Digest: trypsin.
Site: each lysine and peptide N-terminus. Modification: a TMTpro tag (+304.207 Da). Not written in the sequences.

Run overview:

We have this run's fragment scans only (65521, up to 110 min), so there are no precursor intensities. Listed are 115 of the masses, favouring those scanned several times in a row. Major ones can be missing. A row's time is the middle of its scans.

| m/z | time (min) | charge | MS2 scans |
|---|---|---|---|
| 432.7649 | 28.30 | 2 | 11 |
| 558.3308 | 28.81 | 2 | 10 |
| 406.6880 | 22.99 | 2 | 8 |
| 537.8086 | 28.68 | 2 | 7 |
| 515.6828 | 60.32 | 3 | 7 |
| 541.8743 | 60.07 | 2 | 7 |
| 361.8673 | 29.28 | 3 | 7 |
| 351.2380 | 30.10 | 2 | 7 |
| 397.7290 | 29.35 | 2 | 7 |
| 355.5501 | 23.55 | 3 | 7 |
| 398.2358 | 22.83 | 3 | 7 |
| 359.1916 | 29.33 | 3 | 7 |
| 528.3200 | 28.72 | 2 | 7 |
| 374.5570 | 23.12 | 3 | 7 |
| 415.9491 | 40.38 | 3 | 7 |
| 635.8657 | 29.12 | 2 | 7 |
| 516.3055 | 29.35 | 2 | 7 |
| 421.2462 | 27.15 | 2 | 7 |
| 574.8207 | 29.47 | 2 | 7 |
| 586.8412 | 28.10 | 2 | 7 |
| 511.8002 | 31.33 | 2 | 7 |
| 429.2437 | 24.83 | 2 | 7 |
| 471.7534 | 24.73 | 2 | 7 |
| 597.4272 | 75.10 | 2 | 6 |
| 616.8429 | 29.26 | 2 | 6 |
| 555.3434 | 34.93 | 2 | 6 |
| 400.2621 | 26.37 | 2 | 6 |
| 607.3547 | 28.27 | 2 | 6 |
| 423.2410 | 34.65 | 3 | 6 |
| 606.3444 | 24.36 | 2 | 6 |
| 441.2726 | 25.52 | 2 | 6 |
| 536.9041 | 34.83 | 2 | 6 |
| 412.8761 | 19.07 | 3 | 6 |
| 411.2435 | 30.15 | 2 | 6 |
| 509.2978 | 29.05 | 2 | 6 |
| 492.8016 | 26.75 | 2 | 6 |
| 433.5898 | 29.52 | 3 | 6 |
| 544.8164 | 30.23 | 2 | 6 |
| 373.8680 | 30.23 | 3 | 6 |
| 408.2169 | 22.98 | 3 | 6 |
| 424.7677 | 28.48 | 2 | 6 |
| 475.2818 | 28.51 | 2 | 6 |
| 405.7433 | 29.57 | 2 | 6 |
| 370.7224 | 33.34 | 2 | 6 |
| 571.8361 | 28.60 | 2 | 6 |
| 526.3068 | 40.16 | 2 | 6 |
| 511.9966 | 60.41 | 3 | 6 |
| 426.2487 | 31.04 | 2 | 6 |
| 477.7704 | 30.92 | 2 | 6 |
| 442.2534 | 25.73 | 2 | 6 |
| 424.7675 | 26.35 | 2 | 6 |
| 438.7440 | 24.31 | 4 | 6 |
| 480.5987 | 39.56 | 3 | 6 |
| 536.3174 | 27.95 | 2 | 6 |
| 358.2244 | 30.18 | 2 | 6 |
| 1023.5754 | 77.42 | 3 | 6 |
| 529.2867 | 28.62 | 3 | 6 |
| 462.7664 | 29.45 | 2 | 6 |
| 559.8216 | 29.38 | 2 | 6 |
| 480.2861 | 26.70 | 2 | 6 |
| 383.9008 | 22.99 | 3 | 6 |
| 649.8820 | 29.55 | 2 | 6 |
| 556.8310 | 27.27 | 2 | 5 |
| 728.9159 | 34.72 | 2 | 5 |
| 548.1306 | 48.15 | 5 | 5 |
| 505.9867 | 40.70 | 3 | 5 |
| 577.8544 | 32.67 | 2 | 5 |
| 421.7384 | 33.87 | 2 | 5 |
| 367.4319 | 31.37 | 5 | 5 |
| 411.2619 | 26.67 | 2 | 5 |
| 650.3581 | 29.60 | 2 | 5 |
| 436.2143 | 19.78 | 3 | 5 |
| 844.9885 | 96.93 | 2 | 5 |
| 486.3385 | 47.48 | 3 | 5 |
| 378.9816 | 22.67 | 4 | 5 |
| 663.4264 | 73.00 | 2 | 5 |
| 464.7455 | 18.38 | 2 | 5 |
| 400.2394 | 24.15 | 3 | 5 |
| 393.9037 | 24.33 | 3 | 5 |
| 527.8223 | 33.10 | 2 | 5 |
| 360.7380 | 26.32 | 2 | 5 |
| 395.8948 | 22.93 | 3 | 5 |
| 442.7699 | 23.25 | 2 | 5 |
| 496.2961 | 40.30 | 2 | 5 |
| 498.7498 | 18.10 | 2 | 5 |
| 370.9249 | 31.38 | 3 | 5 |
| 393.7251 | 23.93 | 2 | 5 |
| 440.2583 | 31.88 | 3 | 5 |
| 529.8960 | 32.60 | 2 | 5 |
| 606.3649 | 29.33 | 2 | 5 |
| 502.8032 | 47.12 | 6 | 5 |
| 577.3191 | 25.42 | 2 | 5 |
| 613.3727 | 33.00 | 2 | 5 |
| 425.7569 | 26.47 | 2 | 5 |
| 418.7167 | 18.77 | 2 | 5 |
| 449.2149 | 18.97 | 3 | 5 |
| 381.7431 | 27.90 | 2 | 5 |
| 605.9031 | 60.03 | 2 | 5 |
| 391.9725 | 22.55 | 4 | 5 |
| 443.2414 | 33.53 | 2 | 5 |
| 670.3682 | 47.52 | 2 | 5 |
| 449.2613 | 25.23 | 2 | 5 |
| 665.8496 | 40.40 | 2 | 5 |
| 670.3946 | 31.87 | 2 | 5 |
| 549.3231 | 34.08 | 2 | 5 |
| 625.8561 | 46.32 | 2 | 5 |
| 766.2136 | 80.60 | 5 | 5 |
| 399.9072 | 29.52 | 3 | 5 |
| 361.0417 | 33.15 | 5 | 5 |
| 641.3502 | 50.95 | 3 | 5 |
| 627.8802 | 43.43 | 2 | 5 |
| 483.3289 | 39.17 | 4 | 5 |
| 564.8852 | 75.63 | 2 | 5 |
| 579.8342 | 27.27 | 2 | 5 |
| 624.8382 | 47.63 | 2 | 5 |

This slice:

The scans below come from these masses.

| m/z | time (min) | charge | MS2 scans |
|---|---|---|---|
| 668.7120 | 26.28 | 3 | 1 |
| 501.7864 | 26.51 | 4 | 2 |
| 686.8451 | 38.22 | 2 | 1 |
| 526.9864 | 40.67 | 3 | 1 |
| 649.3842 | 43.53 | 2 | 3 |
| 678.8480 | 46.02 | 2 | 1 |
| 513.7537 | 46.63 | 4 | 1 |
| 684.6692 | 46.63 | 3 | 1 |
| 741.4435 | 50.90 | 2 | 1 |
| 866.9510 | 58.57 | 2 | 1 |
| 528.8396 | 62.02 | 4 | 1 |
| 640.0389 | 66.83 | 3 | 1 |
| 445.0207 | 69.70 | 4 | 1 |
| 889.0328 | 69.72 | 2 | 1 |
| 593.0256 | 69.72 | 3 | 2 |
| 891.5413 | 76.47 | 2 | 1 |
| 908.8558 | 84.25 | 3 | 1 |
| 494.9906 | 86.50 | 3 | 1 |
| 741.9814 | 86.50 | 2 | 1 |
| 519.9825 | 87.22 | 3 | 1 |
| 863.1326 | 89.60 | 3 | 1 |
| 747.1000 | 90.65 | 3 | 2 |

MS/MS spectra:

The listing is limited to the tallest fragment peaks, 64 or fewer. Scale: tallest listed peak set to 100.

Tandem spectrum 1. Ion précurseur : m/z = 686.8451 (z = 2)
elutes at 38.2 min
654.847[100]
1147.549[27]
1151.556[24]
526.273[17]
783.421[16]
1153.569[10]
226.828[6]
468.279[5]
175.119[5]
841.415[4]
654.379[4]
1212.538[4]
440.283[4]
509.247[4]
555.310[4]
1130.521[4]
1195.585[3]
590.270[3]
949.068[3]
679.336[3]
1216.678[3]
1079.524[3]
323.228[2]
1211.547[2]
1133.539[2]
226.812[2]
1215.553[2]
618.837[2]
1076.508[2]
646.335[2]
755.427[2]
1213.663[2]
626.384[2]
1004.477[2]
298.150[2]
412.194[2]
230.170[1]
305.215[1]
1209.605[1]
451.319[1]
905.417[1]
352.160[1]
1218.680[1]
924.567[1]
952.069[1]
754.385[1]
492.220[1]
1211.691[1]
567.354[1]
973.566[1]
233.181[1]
Best candidate: YSVEPNGM[Oxidation]R (confidence 0.90)
What each peak is: {"y1 +R": 175.119, "y5": 590.270, "y8 +SVE": 905.417, "b1 +Y": 468.279, "b2 +S": 555.310, "b3 +V": 654.379, "b4 +E": 783.421, "y5-CH4SO": 526.273, "y7-CH4SO": 754.385, "y8-CH4SO": 841.415, "a1": 440.283, "a3": 626.384, "a4": 755.427, "precursor-CH4SO++": 654.847, "cleaved tag": 305.215}

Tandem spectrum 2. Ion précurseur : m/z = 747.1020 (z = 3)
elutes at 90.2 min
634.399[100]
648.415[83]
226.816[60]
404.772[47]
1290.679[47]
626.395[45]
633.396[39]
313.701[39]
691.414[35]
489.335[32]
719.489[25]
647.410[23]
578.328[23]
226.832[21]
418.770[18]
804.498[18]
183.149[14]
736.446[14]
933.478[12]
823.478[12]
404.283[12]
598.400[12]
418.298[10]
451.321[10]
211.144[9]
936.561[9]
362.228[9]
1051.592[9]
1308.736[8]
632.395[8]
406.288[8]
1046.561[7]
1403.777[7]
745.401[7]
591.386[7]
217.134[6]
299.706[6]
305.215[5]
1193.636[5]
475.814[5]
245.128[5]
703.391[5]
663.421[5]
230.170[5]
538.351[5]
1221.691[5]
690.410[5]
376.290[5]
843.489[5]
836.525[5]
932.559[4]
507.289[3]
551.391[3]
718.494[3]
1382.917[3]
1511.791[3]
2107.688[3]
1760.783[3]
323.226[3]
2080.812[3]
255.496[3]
Best candidate: LAHPIIPFITETIWQR (confidence 0.99)
What each peak is: {"y5": 703.391, "y7 +TE": 933.478, "y8 +I": 1046.561, "y9 +F": 1193.636, "y10 +P": 1290.679, "y11 +I": 1403.777, "b1 +L": 418.298, "b2 +A": 489.335, "b3 +H": 626.395, "b3++": 313.701, "b4++ +P": 362.228, "b5 +I": 836.525, "b5++": 418.770, "a3": 598.400, "cleaved tag": 305.215}
Probably mixed in: MAALIQSGLDLSPIITHR (3+, m/z 747.43): b2 507.289, b3 578.328, b4 691.414, y6 736.446, b5 804.498, y7 823.478, b6 932.559, y8 936.561, y9 1051.592, y11 1221.691

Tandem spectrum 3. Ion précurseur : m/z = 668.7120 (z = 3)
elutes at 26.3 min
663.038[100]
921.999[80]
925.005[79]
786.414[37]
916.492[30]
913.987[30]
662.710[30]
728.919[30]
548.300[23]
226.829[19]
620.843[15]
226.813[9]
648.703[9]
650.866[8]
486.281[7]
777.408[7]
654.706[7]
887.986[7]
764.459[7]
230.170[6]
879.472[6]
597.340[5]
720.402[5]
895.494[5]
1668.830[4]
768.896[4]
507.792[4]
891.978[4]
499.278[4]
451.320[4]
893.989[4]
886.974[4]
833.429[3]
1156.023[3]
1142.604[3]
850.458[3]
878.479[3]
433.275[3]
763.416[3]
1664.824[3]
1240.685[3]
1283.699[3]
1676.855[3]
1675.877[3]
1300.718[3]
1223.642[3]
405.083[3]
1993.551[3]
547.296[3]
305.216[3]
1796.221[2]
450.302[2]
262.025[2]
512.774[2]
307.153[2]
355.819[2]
Best candidate: QDRGPRPEGQQK (confidence 0.99)
What each peak is: {"y1 +K": 451.320, "y4 +GQQ": 764.459, "y9": 1300.718, "y9++": 650.866, "y10++ +R": 728.919, "y10+++": 486.281, "b1 +Q": 433.275, "b2 +D": 548.300, "b6++": 507.792, "b8 +PE": 1240.685, "b8++": 620.843, "b11++ +GQQ": 777.408, "y9-NH3": 1283.699, "y10-NH3++": 720.402, "b6-NH3++": 499.278, "b8-NH3": 1223.642, "b11-NH3++": 768.896, "precursor-H2O+++": 662.710, "precursor-NH3+++": 663.038, "cleaved tag": 305.216}

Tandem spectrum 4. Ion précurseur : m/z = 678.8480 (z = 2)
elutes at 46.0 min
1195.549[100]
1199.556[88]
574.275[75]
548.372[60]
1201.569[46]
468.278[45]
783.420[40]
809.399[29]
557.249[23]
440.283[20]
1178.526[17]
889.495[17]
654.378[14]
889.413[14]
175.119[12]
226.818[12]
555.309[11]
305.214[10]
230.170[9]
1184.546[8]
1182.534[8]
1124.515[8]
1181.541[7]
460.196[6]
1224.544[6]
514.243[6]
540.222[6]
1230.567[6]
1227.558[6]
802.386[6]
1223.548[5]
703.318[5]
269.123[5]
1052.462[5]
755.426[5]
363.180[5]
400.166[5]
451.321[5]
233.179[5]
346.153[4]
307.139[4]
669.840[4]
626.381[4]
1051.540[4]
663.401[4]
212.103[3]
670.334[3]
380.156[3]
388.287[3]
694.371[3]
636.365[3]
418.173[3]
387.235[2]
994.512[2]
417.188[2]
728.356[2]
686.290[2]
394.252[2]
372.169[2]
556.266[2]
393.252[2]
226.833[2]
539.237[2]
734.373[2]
Compared with scan 1, the neutral mass is about 15.99 Da lighter. Shared peaks include that scan's b1, b2, b3, b4 and y1. Moved by the same mass: that scan's y5 to 574.275, y8 to 889.413.
Best candidate: YSVEPNGMR (confidence 0.99)
What each peak is: {"y1 +R": 175.119, "y3 +GM": 363.180, "y5 +PN": 574.275, "y6 +E": 703.318, "y7 +V": 802.386, "y8 +S": 889.413, "b1 +Y": 468.278, "b2 +S": 555.309, "b3 +V": 654.378, "b4 +E": 783.420, "b6 +PN": 994.512, "b7 +G": 1051.540, "y3-NH3": 346.153, "y4-NH3": 460.196, "y5-NH3": 557.249, "y6-NH3": 686.290, "b3-H2O": 636.365, "a1": 440.283, "a3": 626.381, "a4": 755.426, "precursor-H2O++": 669.840, "precursor-NH3++": 670.334, "int. PNG": 269.123, "int. PNGM": 400.166, "cleaved tag": 305.214}

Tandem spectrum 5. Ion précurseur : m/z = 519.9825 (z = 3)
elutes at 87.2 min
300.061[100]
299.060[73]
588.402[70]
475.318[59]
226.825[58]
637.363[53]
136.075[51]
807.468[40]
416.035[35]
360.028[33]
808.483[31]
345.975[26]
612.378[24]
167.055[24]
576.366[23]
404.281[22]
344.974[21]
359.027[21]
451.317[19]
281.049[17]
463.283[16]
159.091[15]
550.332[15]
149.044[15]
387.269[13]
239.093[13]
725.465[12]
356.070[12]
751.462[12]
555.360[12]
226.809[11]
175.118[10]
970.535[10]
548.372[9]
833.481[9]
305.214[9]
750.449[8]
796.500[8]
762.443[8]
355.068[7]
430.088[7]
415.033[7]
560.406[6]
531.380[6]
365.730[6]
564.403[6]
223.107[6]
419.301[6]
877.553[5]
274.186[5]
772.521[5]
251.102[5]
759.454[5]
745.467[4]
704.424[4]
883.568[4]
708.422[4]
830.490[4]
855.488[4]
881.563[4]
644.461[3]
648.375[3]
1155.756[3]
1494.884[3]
Best candidate: VALYGISYLVR (confidence 0.99)
What each peak is: {"y1 +R": 175.118, "y2 +V": 274.186, "y3 +L": 387.269, "y4 +Y": 550.332, "y5 +S": 637.363, "y6 +I": 750.449, "y7 +G": 807.468, "y8 +Y": 970.535, "b1 +V": 404.281, "b2 +A": 475.318, "b3 +L": 588.402, "b4 +Y": 751.462, "b5 +G": 808.483, "a3": 560.406, "immonium Y": 136.075, "cleaved tag": 305.214}

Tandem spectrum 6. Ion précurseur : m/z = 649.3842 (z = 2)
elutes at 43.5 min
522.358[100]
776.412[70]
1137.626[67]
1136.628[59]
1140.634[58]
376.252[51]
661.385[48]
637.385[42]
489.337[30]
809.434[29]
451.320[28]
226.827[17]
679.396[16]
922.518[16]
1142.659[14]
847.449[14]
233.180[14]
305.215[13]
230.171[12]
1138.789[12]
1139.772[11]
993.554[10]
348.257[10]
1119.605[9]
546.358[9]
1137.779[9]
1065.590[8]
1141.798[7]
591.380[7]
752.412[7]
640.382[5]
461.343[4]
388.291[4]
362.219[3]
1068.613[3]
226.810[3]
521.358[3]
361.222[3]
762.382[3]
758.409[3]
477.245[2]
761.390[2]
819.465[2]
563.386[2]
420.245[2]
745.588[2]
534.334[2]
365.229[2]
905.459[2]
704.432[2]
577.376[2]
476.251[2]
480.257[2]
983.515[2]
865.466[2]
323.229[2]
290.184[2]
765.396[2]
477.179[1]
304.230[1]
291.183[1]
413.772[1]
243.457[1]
Best candidate: AIGDN[Deamidated]AK (confidence 0.99)
What each peak is: {"y1 +K": 451.320, "y2 +A": 522.358, "y3 +N[Deamidated]": 637.385, "y4 +D": 752.412, "y5 +G": 809.434, "y6 +I": 922.518, "b1 +A": 376.252, "b2 +I": 489.337, "b3 +G": 546.358, "b4 +D": 661.385, "b5 +N[Deamidated]": 776.412, "b6 +A": 847.449, "b5-H2O": 758.409, "a1": 348.257, "a2": 461.343, "precursor-H2O++": 640.382, "cleaved tag": 305.215}

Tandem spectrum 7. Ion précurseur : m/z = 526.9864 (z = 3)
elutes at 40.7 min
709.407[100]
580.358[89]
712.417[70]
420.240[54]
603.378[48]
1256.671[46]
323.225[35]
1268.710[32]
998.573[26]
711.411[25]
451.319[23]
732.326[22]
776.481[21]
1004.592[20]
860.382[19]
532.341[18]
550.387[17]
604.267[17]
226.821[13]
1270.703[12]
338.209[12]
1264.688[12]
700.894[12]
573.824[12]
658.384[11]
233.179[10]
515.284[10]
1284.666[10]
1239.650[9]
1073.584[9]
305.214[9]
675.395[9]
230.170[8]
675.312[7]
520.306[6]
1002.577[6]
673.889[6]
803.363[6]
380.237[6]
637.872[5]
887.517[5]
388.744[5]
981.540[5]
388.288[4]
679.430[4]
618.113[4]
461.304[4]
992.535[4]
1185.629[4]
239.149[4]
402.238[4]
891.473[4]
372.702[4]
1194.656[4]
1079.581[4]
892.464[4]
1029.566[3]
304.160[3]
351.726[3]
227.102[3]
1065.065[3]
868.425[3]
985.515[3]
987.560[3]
Best candidate: DVRQPEVK (confidence 0.99)
What each peak is: {"y1 +K": 451.319, "y2 +V": 550.387, "y3 +E": 679.430, "y4 +P": 776.481, "y4++": 388.744, "y7++ +VRQ": 580.358, "b1 +D": 420.240, "b3++ +VR": 338.209, "b4++ +Q": 402.238, "b6 +PE": 1029.566, "b6++": 515.284, "y5-NH3": 887.517, "b3-NH3": 658.384, "cleaved tag": 305.214}

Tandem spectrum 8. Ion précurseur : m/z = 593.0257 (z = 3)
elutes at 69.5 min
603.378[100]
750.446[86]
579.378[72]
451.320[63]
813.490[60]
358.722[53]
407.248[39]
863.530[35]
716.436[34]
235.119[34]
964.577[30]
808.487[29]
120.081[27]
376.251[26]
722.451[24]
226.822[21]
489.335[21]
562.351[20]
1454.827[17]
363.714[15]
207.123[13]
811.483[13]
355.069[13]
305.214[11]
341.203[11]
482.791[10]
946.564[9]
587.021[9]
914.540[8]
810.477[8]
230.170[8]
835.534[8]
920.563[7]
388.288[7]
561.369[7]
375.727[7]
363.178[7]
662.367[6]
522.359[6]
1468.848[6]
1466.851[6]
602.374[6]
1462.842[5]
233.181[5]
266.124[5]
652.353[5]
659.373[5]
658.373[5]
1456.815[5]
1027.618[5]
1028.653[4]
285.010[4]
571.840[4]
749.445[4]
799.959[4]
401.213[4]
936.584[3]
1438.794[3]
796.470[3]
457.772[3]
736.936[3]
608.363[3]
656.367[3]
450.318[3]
Best candidate: ALNFLTPHQK (confidence 0.99)
What each peak is: {"y1 +K": 451.320, "y2 +Q": 579.378, "y3 +H": 716.436, "y3++": 358.722, "y4 +P": 813.490, "y4++": 407.248, "y5 +T": 914.540, "y5++": 457.772, "y6 +L": 1027.618, "b1 +A": 376.251, "b2 +L": 489.335, "b3 +N": 603.378, "b4 +F": 750.446, "b5 +L": 863.530, "b6 +T": 964.577, "y2-H2O": 561.369, "y2-NH3": 562.351, "y4-NH3": 796.470, "b6-H2O": 946.564, "a4": 722.451, "a5": 835.534, "a6": 936.584, "precursor-H2O+++": 587.021, "int. PH-CO": 207.123, "int. PH": 235.119, "int. HQ": 266.124, "int. PHQ": 363.178, "immonium F": 120.081, "cleaved tag": 305.214}

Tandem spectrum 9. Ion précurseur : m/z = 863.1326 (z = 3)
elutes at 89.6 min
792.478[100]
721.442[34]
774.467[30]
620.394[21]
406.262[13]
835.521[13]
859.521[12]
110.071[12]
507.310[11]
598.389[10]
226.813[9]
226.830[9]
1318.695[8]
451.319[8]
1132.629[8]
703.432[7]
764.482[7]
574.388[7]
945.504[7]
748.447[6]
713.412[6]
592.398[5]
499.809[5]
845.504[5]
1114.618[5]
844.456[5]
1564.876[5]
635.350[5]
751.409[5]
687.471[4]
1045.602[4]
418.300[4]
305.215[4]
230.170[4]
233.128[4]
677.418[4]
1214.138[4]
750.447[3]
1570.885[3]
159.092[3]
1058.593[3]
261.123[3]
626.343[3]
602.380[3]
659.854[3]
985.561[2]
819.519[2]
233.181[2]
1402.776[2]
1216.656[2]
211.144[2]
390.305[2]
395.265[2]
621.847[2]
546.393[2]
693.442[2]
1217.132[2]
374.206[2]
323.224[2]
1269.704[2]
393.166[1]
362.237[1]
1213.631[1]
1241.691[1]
Best candidate: LGVLGDWSHPYLTMDFK (confidence 0.99)
What each peak is: {"y1 +K": 451.319, "y2 +F": 598.389, "y3 +D": 713.412, "y4 +M": 844.456, "y5 +T": 945.504, "y6 +L": 1058.593, "y8 +PY": 1318.695, "y8++": 659.854, "b1 +L": 418.300, "b3 +GV": 574.388, "b4 +L": 687.471, "b6 +GD": 859.521, "b7 +W": 1045.602, "b8 +S": 1132.629, "b9 +H": 1269.704, "b9++": 635.350, "b8-H2O": 1114.618, "b9-H2O++": 626.343, "a1": 390.305, "a3": 546.393, "a9": 1241.691, "int. PYL": 374.206, "immonium H": 110.071, "immonium W": 159.092, "cleaved tag": 305.215}

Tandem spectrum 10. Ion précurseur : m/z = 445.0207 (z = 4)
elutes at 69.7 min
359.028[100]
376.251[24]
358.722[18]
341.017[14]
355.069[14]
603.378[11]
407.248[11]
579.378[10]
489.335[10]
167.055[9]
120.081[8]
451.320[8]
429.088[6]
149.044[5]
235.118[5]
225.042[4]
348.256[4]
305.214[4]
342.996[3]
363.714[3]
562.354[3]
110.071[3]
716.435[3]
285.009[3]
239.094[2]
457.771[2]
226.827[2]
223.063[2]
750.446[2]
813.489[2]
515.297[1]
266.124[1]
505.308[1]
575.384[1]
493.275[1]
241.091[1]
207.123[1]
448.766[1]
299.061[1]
The same neutral mass as scan 8, in a different charge state and at about the same time. The peaks in common include that scan's b4, y1, y2, y3, y3++, y4, y4++ and y5++.
Best candidate: ALNFLTPHQK (confidence 0.99)
What each peak is: {"y1 +K": 451.320, "y2 +Q": 579.378, "y3 +H": 716.435, "y3++": 358.722, "y4 +P": 813.489, "y4++": 407.248, "y5++ +T": 457.771, "b1 +A": 376.251, "b2 +L": 489.335, "b3 +N": 603.378, "b4 +F": 750.446, "y2-NH3": 562.354, "y5-H2O++": 448.766, "y6-H2O++": 505.308, "a1": 348.256, "a3": 575.384, "immonium H": 110.071, "immonium F": 120.081, "cleaved tag": 305.214}

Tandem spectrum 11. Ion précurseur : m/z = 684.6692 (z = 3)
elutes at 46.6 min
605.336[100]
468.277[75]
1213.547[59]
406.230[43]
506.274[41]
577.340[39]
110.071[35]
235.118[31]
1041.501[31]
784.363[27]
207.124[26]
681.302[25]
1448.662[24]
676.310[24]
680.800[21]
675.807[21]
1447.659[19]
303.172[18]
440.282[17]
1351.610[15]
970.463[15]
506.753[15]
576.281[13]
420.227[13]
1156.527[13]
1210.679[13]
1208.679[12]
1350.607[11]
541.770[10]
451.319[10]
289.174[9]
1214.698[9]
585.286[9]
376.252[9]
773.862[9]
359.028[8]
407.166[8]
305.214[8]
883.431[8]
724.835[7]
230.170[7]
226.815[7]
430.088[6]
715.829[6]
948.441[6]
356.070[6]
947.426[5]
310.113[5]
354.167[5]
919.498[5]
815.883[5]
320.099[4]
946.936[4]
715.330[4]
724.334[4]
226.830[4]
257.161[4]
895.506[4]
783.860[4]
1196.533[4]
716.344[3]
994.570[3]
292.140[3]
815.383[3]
Best candidate: YHPHGDASVYDTMVR (confidence 0.99)
What each peak is: {"y4": 506.274, "y6 +YD": 784.363, "y7 +V": 883.431, "y8 +S": 970.463, "y9 +A": 1041.501, "y10 +D": 1156.527, "y11 +G": 1213.547, "y12 +H": 1350.607, "y12++": 675.807, "y13 +P": 1447.659, "y13++": 724.334, "b1 +Y": 468.277, "b2 +H": 605.336, "b2++": 303.172, "b4++ +PH": 420.227, "b7++ +GDA": 541.770, "b8++ +S": 585.286, "b10++ +VY": 716.344, "b11++ +D": 773.862, "y2-NH3": 257.161, "y11-NH3": 1196.533, "y13-H2O++": 715.330, "y14-H2O++": 783.860, "b8-H2O++": 576.281, "b12-H2O++": 815.383, "a1": 440.282, "a2": 577.340, "int. HP-CO": 207.124, "int. HP": 235.118, "int. PHG": 292.140, "int. HGD": 310.113, "int. PHGD": 407.166, "immonium H": 110.071, "cleaved tag": 305.214, "y12++ iso1": 676.310, "y13-H2O++ iso1": 715.829, "y13++ iso1": 724.835, "b12-H2O++ iso1": 815.883, "y12 iso1": 1351.610, "y13 iso1": 1448.662}

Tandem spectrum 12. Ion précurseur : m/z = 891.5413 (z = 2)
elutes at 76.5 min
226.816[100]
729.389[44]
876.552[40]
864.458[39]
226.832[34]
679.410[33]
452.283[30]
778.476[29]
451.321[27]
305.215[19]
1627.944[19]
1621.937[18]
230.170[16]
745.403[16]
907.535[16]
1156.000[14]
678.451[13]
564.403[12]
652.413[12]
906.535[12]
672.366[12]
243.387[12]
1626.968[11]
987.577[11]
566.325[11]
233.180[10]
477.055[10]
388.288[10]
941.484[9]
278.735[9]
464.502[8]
Best candidate: FNLVQPTNLK (confidence 0.99)
What each peak is: {"y1 +K": 451.321, "y2 +L": 564.403, "y3 +N": 678.451, "y5 +PT": 876.552, "b1 +F": 452.283, "b2 +N": 566.325, "b3 +L": 679.410, "b4 +V": 778.476, "b5 +Q": 906.535, "y6-NH3": 987.577, "cleaved tag": 305.215}

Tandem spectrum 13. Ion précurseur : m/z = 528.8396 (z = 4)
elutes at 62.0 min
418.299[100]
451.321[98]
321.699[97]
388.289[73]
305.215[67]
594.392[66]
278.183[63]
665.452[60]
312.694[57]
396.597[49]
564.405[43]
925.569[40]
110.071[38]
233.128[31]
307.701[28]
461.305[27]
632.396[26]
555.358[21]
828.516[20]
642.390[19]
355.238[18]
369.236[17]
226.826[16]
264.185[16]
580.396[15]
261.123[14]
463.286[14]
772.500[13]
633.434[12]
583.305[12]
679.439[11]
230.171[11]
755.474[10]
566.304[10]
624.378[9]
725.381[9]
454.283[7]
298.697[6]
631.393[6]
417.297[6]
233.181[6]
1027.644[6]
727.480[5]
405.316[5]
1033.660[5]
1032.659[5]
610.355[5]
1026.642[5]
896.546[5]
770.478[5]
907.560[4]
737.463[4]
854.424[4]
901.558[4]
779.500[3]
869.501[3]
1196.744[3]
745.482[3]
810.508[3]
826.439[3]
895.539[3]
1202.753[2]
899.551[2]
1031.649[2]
Best candidate: LHSLKPYTLK (confidence 0.99)
What each peak is: {"y1 +K": 451.321, "y2 +L": 564.405, "y3 +T": 665.452, "y4 +Y": 828.516, "y5 +P": 925.569, "y5++": 463.286, "y6++ +K": 679.439, "y8++ +SL": 779.500, "b1 +L": 418.299, "b2 +H": 555.358, "b2++": 278.183, "b3 +S": 642.390, "b3++": 321.699, "b4 +L": 755.474, "b5++ +K": 594.392, "b5+++": 396.597, "y4-H2O": 810.508, "y5-H2O": 907.560, "y5-H2O++": 454.283, "b3-H2O": 624.378, "b3-H2O++": 312.694, "b4-H2O": 737.463, "b4-H2O++": 369.236, "a4": 727.480, "int. PY-CO": 233.128, "int. PY": 261.123, "immonium H": 110.071, "cleaved tag": 305.215}

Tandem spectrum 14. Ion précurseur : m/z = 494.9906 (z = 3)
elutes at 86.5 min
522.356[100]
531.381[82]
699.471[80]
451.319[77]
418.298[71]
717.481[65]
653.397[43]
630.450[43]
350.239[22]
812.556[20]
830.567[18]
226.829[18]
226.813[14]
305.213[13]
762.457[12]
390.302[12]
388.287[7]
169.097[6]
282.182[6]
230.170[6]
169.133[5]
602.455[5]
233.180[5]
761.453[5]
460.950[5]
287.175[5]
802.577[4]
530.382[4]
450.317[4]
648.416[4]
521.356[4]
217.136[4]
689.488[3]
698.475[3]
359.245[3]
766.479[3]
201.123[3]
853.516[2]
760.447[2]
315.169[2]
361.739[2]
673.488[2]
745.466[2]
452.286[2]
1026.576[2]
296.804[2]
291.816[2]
Best candidate: IIVSLMAK (confidence 0.99)
What each peak is: {"y1 +K": 451.319, "y2 +A": 522.356, "y3 +M": 653.397, "y4 +L": 766.479, "y5 +S": 853.516, "b1 +I": 418.298, "b2 +I": 531.381, "b3 +V": 630.450, "b4 +S": 717.481, "b5 +L": 830.567, "b4-H2O": 699.471, "b5-H2O": 812.556, "a1": 390.302, "a3": 602.455, "a4": 689.488, "int. SL": 201.123, "cleaved tag": 305.213}

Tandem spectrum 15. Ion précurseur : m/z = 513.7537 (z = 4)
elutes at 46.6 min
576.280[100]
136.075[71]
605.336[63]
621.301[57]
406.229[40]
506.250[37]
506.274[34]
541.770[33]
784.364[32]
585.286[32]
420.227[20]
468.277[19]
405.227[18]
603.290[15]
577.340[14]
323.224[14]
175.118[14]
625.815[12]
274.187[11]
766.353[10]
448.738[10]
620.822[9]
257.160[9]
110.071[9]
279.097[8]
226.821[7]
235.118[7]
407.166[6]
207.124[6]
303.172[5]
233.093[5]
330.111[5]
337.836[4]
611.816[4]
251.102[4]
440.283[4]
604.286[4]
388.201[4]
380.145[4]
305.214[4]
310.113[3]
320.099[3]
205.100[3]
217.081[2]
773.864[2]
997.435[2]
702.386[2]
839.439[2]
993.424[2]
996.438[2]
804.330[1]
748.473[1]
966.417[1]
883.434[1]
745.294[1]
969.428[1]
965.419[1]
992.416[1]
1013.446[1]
Same neutral mass as scan 11, at another charge and at about the same time. Shared peaks include scan 11's b2++, b4++, b7++, b8++, b11++, y4, y6 and y7.
Best candidate: YHPHGDASVYDTMVR (confidence 0.99)
What each peak is: {"y1 +R": 175.118, "y2 +V": 274.187, "y3 +M": 405.227, "y4 +T": 506.274, "y5 +D": 621.301, "y6 +Y": 784.364, "y7 +V": 883.434, "b1 +Y": 468.277, "b2 +H": 605.336, "b2++": 303.172, "b3 +P": 702.386, "b4 +H": 839.439, "b4++": 420.227, "b5++ +G": 448.738, "b6++ +D": 506.250, "b6+++": 337.836, "b7++ +A": 541.770, "b8++ +S": 585.286, "b11++ +VYD": 773.864, "y2-NH3": 257.160, "y3-NH3": 388.201, "y5-H2O": 603.290, "y6-H2O": 766.353, "b8-H2O++": 576.280, "b9-H2O++": 625.815, "a1": 440.283, "a2": 577.340, "int. TM-CO": 205.100, "int. HP-CO": 207.124, "int. DT": 217.081, "int. TM": 233.093, "int. HP": 235.118, "int. YD-CO": 251.102, "int. YD": 279.097, "int. HGD": 310.113, "int. YDT": 380.145, "int. PHGD": 407.166, "immonium H": 110.071, "immonium Y": 136.075, "cleaved tag": 305.214}

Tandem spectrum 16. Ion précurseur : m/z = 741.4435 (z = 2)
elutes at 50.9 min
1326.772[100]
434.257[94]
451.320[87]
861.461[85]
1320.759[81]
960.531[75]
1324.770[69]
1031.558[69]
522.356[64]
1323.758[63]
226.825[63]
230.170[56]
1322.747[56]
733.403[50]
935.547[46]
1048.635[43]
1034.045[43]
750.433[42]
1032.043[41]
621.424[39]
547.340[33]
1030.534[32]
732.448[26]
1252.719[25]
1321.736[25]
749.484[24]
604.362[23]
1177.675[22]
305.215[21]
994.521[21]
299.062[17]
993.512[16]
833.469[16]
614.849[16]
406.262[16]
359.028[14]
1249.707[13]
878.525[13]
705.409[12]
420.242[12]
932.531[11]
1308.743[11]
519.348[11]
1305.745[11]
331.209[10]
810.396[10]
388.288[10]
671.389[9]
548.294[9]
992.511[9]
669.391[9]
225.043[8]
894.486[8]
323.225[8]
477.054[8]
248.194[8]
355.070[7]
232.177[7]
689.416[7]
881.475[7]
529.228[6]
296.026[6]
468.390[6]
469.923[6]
Best candidate: ELGEQVAK (confidence 0.99)
What each peak is: {"y1 +K": 451.320, "y2 +A": 522.356, "y3 +V": 621.424, "y4 +Q": 749.484, "y5 +E": 878.525, "y6 +G": 935.547, "y7 +L": 1048.635, "b1 +E": 434.257, "b2 +L": 547.340, "b3 +G": 604.362, "b4 +E": 733.403, "b5 +Q": 861.461, "b6 +V": 960.531, "a1": 406.262, "a2": 519.348, "a4": 705.409, "a5": 833.469, "a6": 932.531, "cleaved tag": 305.215}

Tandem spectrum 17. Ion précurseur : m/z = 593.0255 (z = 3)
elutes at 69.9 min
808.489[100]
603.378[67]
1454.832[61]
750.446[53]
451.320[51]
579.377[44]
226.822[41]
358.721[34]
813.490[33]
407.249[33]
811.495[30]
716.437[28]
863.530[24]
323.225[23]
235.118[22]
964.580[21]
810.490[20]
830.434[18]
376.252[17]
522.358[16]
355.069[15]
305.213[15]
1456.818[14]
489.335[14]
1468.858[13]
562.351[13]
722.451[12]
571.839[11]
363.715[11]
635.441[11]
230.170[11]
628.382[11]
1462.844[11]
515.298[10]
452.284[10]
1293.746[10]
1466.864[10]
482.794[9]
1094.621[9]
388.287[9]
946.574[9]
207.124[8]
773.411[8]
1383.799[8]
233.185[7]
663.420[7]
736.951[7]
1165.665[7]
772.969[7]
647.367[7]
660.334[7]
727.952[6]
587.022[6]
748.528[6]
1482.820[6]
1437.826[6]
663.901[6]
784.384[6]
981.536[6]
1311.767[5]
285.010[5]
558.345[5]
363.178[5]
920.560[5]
The same precursor as scan 8 and at about the same time. Recurring here: scan 8's b5, b6, y1, y2, y3, y3++, y4 and y4++.
Best candidate: ALNFLTPHQK (confidence 0.99)
What each peak is: {"y1 +K": 451.320, "y2 +Q": 579.377, "y3 +H": 716.437, "y3++": 358.721, "y4 +P": 813.490, "y4++": 407.249, "b1 +A": 376.252, "b2 +L": 489.335, "b3 +N": 603.378, "b4 +F": 750.446, "b5 +L": 863.530, "b6 +T": 964.580, "y2-NH3": 562.351, "y9-H2O": 1383.799, "b6-H2O": 946.574, "a4": 722.451, "precursor-H2O+++": 587.022, "int. PH-CO": 207.124, "int. PH": 235.118, "int. PHQ": 363.178, "cleaved tag": 305.213}
Probably mixed in: LNDTSIGIELENR (3+, m/z 593.33): b3 647.367, y5 660.334, y6 773.411, y7 830.434

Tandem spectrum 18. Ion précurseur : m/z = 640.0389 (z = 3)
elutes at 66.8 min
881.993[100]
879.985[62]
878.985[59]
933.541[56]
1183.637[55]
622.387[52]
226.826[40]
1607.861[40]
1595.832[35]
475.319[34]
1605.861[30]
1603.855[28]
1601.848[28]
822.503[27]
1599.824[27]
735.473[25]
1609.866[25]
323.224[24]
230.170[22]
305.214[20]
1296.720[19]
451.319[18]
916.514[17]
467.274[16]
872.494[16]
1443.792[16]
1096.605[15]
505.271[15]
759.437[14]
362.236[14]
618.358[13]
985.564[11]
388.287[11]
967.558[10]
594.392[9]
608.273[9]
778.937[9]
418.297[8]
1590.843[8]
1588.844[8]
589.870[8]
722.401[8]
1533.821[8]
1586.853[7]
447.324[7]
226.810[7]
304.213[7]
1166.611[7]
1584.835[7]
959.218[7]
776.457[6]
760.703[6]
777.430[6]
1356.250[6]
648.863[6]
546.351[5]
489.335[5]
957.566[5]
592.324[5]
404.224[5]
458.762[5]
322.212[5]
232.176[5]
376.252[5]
Best candidate: GLFISYPNKDR (confidence 0.99)
What each peak is: {"y5": 933.541, "y5++": 467.274, "y6 +Y": 1096.605, "y7 +S": 1183.637, "y7++": 592.324, "y8 +I": 1296.720, "y8++": 648.863, "y9 +F": 1443.792, "y9++": 722.401, "y10++ +L": 778.937, "b1 +G": 362.236, "b2 +L": 475.319, "b3 +F": 622.387, "b4 +I": 735.473, "b5 +S": 822.503, "b6 +Y": 985.564, "b10++": 872.494, "y5-NH3": 916.514, "y5-NH3++": 458.762, "y7-NH3": 1166.611, "b6-H2O": 967.558, "a2": 447.324, "a3": 594.392, "a6": 957.566, "cleaved tag": 305.214}

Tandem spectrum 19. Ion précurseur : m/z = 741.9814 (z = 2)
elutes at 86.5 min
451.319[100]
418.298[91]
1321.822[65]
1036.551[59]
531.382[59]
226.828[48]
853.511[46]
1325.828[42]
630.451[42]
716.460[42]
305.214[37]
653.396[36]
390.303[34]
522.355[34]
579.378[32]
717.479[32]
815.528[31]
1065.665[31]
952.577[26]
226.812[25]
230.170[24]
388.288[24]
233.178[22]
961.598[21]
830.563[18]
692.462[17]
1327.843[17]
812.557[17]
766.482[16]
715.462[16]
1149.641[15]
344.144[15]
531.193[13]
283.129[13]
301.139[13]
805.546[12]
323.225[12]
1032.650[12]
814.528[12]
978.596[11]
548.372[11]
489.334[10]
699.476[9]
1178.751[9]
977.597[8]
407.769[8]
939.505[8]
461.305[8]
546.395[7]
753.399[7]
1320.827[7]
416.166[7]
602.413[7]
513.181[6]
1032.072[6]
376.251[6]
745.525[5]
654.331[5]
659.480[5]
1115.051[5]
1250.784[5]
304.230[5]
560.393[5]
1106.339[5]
The same neutral mass as scan 14, in a different charge state and at about the same time. Shared peaks include scan 14's b3, b4, b5, y1, y2, y3, y4 and y5.
Best candidate: IIVSLMAK (confidence 0.99)
What each peak is: {"y1 +K": 451.319, "y2 +A": 522.355, "y3 +M": 653.396, "y4 +L": 766.482, "y5 +S": 853.511, "y6 +V": 952.577, "y7 +I": 1065.665, "b1 +I": 418.298, "b2 +I": 531.382, "b3 +V": 630.451, "b4 +S": 717.479, "b5 +L": 830.563, "b6 +M": 961.598, "b7 +A": 1032.650, "b4-H2O": 699.476, "b5-H2O": 812.557, "a1": 390.303, "cleaved tag": 305.214}
Probably mixed in: LALNVYVLPSVVNEVHR (3+, m/z 742.77): b2 489.334, y5 654.331, b4 716.460, y6 753.399, b5 815.528, y8 939.505, b6 978.596, y9 1036.551, y10 1149.641

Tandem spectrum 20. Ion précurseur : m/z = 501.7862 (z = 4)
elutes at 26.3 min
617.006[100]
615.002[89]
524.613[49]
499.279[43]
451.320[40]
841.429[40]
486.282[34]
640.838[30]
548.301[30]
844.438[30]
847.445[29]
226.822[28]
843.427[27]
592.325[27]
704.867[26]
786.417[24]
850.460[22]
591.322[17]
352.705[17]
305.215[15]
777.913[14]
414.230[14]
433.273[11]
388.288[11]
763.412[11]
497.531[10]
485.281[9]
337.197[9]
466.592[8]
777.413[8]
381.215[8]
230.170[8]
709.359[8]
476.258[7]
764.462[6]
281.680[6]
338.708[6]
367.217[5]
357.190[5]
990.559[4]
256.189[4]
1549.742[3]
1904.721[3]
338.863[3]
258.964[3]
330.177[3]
Same neutral mass as scan 3, in a different charge state and at about the same time. Shared peaks include that scan's b1, b2, b11++, y1, y4 and y10+++.
Best candidate: QDRGPRPEGQQK (confidence 0.99)
What each peak is: {"y1 +K": 451.320, "y4 +GQQ": 764.462, "y6 +PE": 990.559, "y10+++": 486.282, "b1 +Q": 433.273, "b2 +D": 548.301, "b3++ +R": 352.705, "b4++ +G": 381.215, "b6+++ +PR": 338.863, "b8+++ +PE": 414.230, "b11++ +GQQ": 777.413, "y2-NH3++": 281.680, "y11-NH3++": 777.913, "b6-NH3++": 499.279, "b9-NH3++": 640.838, "b10-NH3++": 704.867, "precursor-NH3++++": 497.531, "cleaved tag": 305.215}

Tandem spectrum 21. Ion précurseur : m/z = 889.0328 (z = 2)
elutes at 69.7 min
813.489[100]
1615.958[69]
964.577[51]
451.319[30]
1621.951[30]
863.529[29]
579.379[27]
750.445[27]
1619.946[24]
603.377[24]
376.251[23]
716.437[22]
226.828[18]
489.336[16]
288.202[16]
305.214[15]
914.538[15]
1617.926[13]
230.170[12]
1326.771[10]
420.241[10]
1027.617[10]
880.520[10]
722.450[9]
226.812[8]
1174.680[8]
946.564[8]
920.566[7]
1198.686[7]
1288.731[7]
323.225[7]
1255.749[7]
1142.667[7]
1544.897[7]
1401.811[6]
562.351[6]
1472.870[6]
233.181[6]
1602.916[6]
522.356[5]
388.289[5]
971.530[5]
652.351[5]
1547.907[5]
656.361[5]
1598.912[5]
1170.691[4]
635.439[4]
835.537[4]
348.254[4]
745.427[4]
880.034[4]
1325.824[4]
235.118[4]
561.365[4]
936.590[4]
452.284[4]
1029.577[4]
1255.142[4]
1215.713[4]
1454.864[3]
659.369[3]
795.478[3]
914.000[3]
Same neutral mass as scan 10, in a different charge state and at about the same time. Shared peaks include that scan's b1, b2, b3, b4, y1, y2, y3 and y4.
Best candidate: ALNFLTPHQK (confidence 0.99)
What each peak is: {"y1 +K": 451.319, "y2 +Q": 579.379, "y3 +H": 716.437, "y4 +P": 813.489, "y5 +T": 914.538, "y6 +L": 1027.617, "y7 +F": 1174.680, "y8 +N": 1288.731, "y9 +L": 1401.811, "b1 +A": 376.251, "b2 +L": 489.336, "b3 +N": 603.377, "b4 +F": 750.445, "b5 +L": 863.529, "b6 +T": 964.577, "b8 +PH": 1198.686, "y2-H2O": 561.365, "y2-NH3": 562.351, "y4-H2O": 795.478, "b6-H2O": 946.564, "a1": 348.254, "a4": 722.450, "a5": 835.537, "a8": 1170.691, "precursor-H2O++": 880.034, "precursor-NH3++": 880.520, "int. PH": 235.118, "cleaved tag": 305.214}

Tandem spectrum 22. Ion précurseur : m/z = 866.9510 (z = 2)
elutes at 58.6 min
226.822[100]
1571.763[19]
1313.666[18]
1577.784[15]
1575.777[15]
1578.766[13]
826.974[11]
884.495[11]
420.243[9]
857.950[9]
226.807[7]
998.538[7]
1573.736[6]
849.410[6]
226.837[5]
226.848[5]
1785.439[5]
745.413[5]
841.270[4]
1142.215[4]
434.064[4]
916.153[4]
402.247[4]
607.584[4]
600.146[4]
Best candidate: DWENPGVTQLNR (confidence 0.90)
What each peak is: {"y3 +LNR": 402.247, "y8": 884.495, "y9 +N": 998.538, "y11 +WE": 1313.666, "b1 +D": 420.243, "b4 +WEN": 849.410, "precursor-H2O++": 857.950}

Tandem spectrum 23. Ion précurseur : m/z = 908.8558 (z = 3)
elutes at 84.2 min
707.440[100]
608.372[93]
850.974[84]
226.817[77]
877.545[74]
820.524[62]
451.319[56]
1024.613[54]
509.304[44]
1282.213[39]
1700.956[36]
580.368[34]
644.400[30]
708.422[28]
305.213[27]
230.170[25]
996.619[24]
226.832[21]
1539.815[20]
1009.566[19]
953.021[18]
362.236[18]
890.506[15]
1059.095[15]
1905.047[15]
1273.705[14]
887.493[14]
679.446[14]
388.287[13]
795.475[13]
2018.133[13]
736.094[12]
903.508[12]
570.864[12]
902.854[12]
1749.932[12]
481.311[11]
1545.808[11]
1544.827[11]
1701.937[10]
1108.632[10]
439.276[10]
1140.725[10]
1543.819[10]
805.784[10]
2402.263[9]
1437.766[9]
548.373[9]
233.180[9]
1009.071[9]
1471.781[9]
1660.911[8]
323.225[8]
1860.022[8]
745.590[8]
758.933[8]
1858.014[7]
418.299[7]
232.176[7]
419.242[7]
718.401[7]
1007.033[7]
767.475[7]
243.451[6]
Best candidate: GFVVLGFPSNDFKQEK (confidence 0.99)
What each peak is: {"y1 +K": 451.319, "y2 +E": 580.368, "y3 +Q": 708.422, "y4 +K": 1140.725, "y4++": 570.864, "y5++ +F": 644.400, "y7++ +ND": 758.933, "y9 +PS": 1700.956, "y9++": 850.974, "y11 +GF": 1905.047, "y11++": 953.021, "y12 +L": 2018.133, "y12++": 1009.566, "y13++ +V": 1059.095, "y14++ +V": 1108.632, "b1 +G": 362.236, "b2 +F": 509.304, "b3 +V": 608.372, "b4 +V": 707.440, "b5 +L": 820.524, "b6 +G": 877.545, "b7 +F": 1024.613, "b11": 1437.766, "b13++ +FK": 1009.071, "a2": 481.311, "a4": 679.446, "a7": 996.619, "precursor-H2O+++": 902.854, "cleaved tag": 305.213}

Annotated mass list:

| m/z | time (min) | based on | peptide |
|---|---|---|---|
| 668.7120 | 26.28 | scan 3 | QDRGPRPEGQQK |
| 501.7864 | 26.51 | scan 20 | QDRGPRPEGQQK |
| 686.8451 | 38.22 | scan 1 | YSVEPNGM[Oxidation]R |
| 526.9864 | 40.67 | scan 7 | DVRQPEVK |
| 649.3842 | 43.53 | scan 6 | AIGDN[Deamidated]AK |
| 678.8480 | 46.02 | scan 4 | YSVEPNGMR |
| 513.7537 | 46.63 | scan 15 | YHPHGDASVYDTMVR |
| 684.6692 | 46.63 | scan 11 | YHPHGDASVYDTMVR |
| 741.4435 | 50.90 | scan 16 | ELGEQVAK |
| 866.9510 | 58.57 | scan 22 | DWENPGVTQLNR |
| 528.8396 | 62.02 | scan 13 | LHSLKPYTLK |
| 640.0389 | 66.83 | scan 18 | GLFISYPNKDR |
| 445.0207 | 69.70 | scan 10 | ALNFLTPHQK |
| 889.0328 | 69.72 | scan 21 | ALNFLTPHQK |
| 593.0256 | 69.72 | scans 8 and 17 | ALNFLTPHQK |
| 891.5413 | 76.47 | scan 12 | FNLVQPTNLK |
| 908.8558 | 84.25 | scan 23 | GFVVLGFPSNDFKQEK |
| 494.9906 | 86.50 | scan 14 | IIVSLMAK |
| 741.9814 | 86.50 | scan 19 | IIVSLMAK |
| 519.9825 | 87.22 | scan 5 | VALYGISYLVR |
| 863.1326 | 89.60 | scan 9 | LGVLGDWSHPYLTMDFK |
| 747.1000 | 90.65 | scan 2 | LAHPIIPFITETIWQR |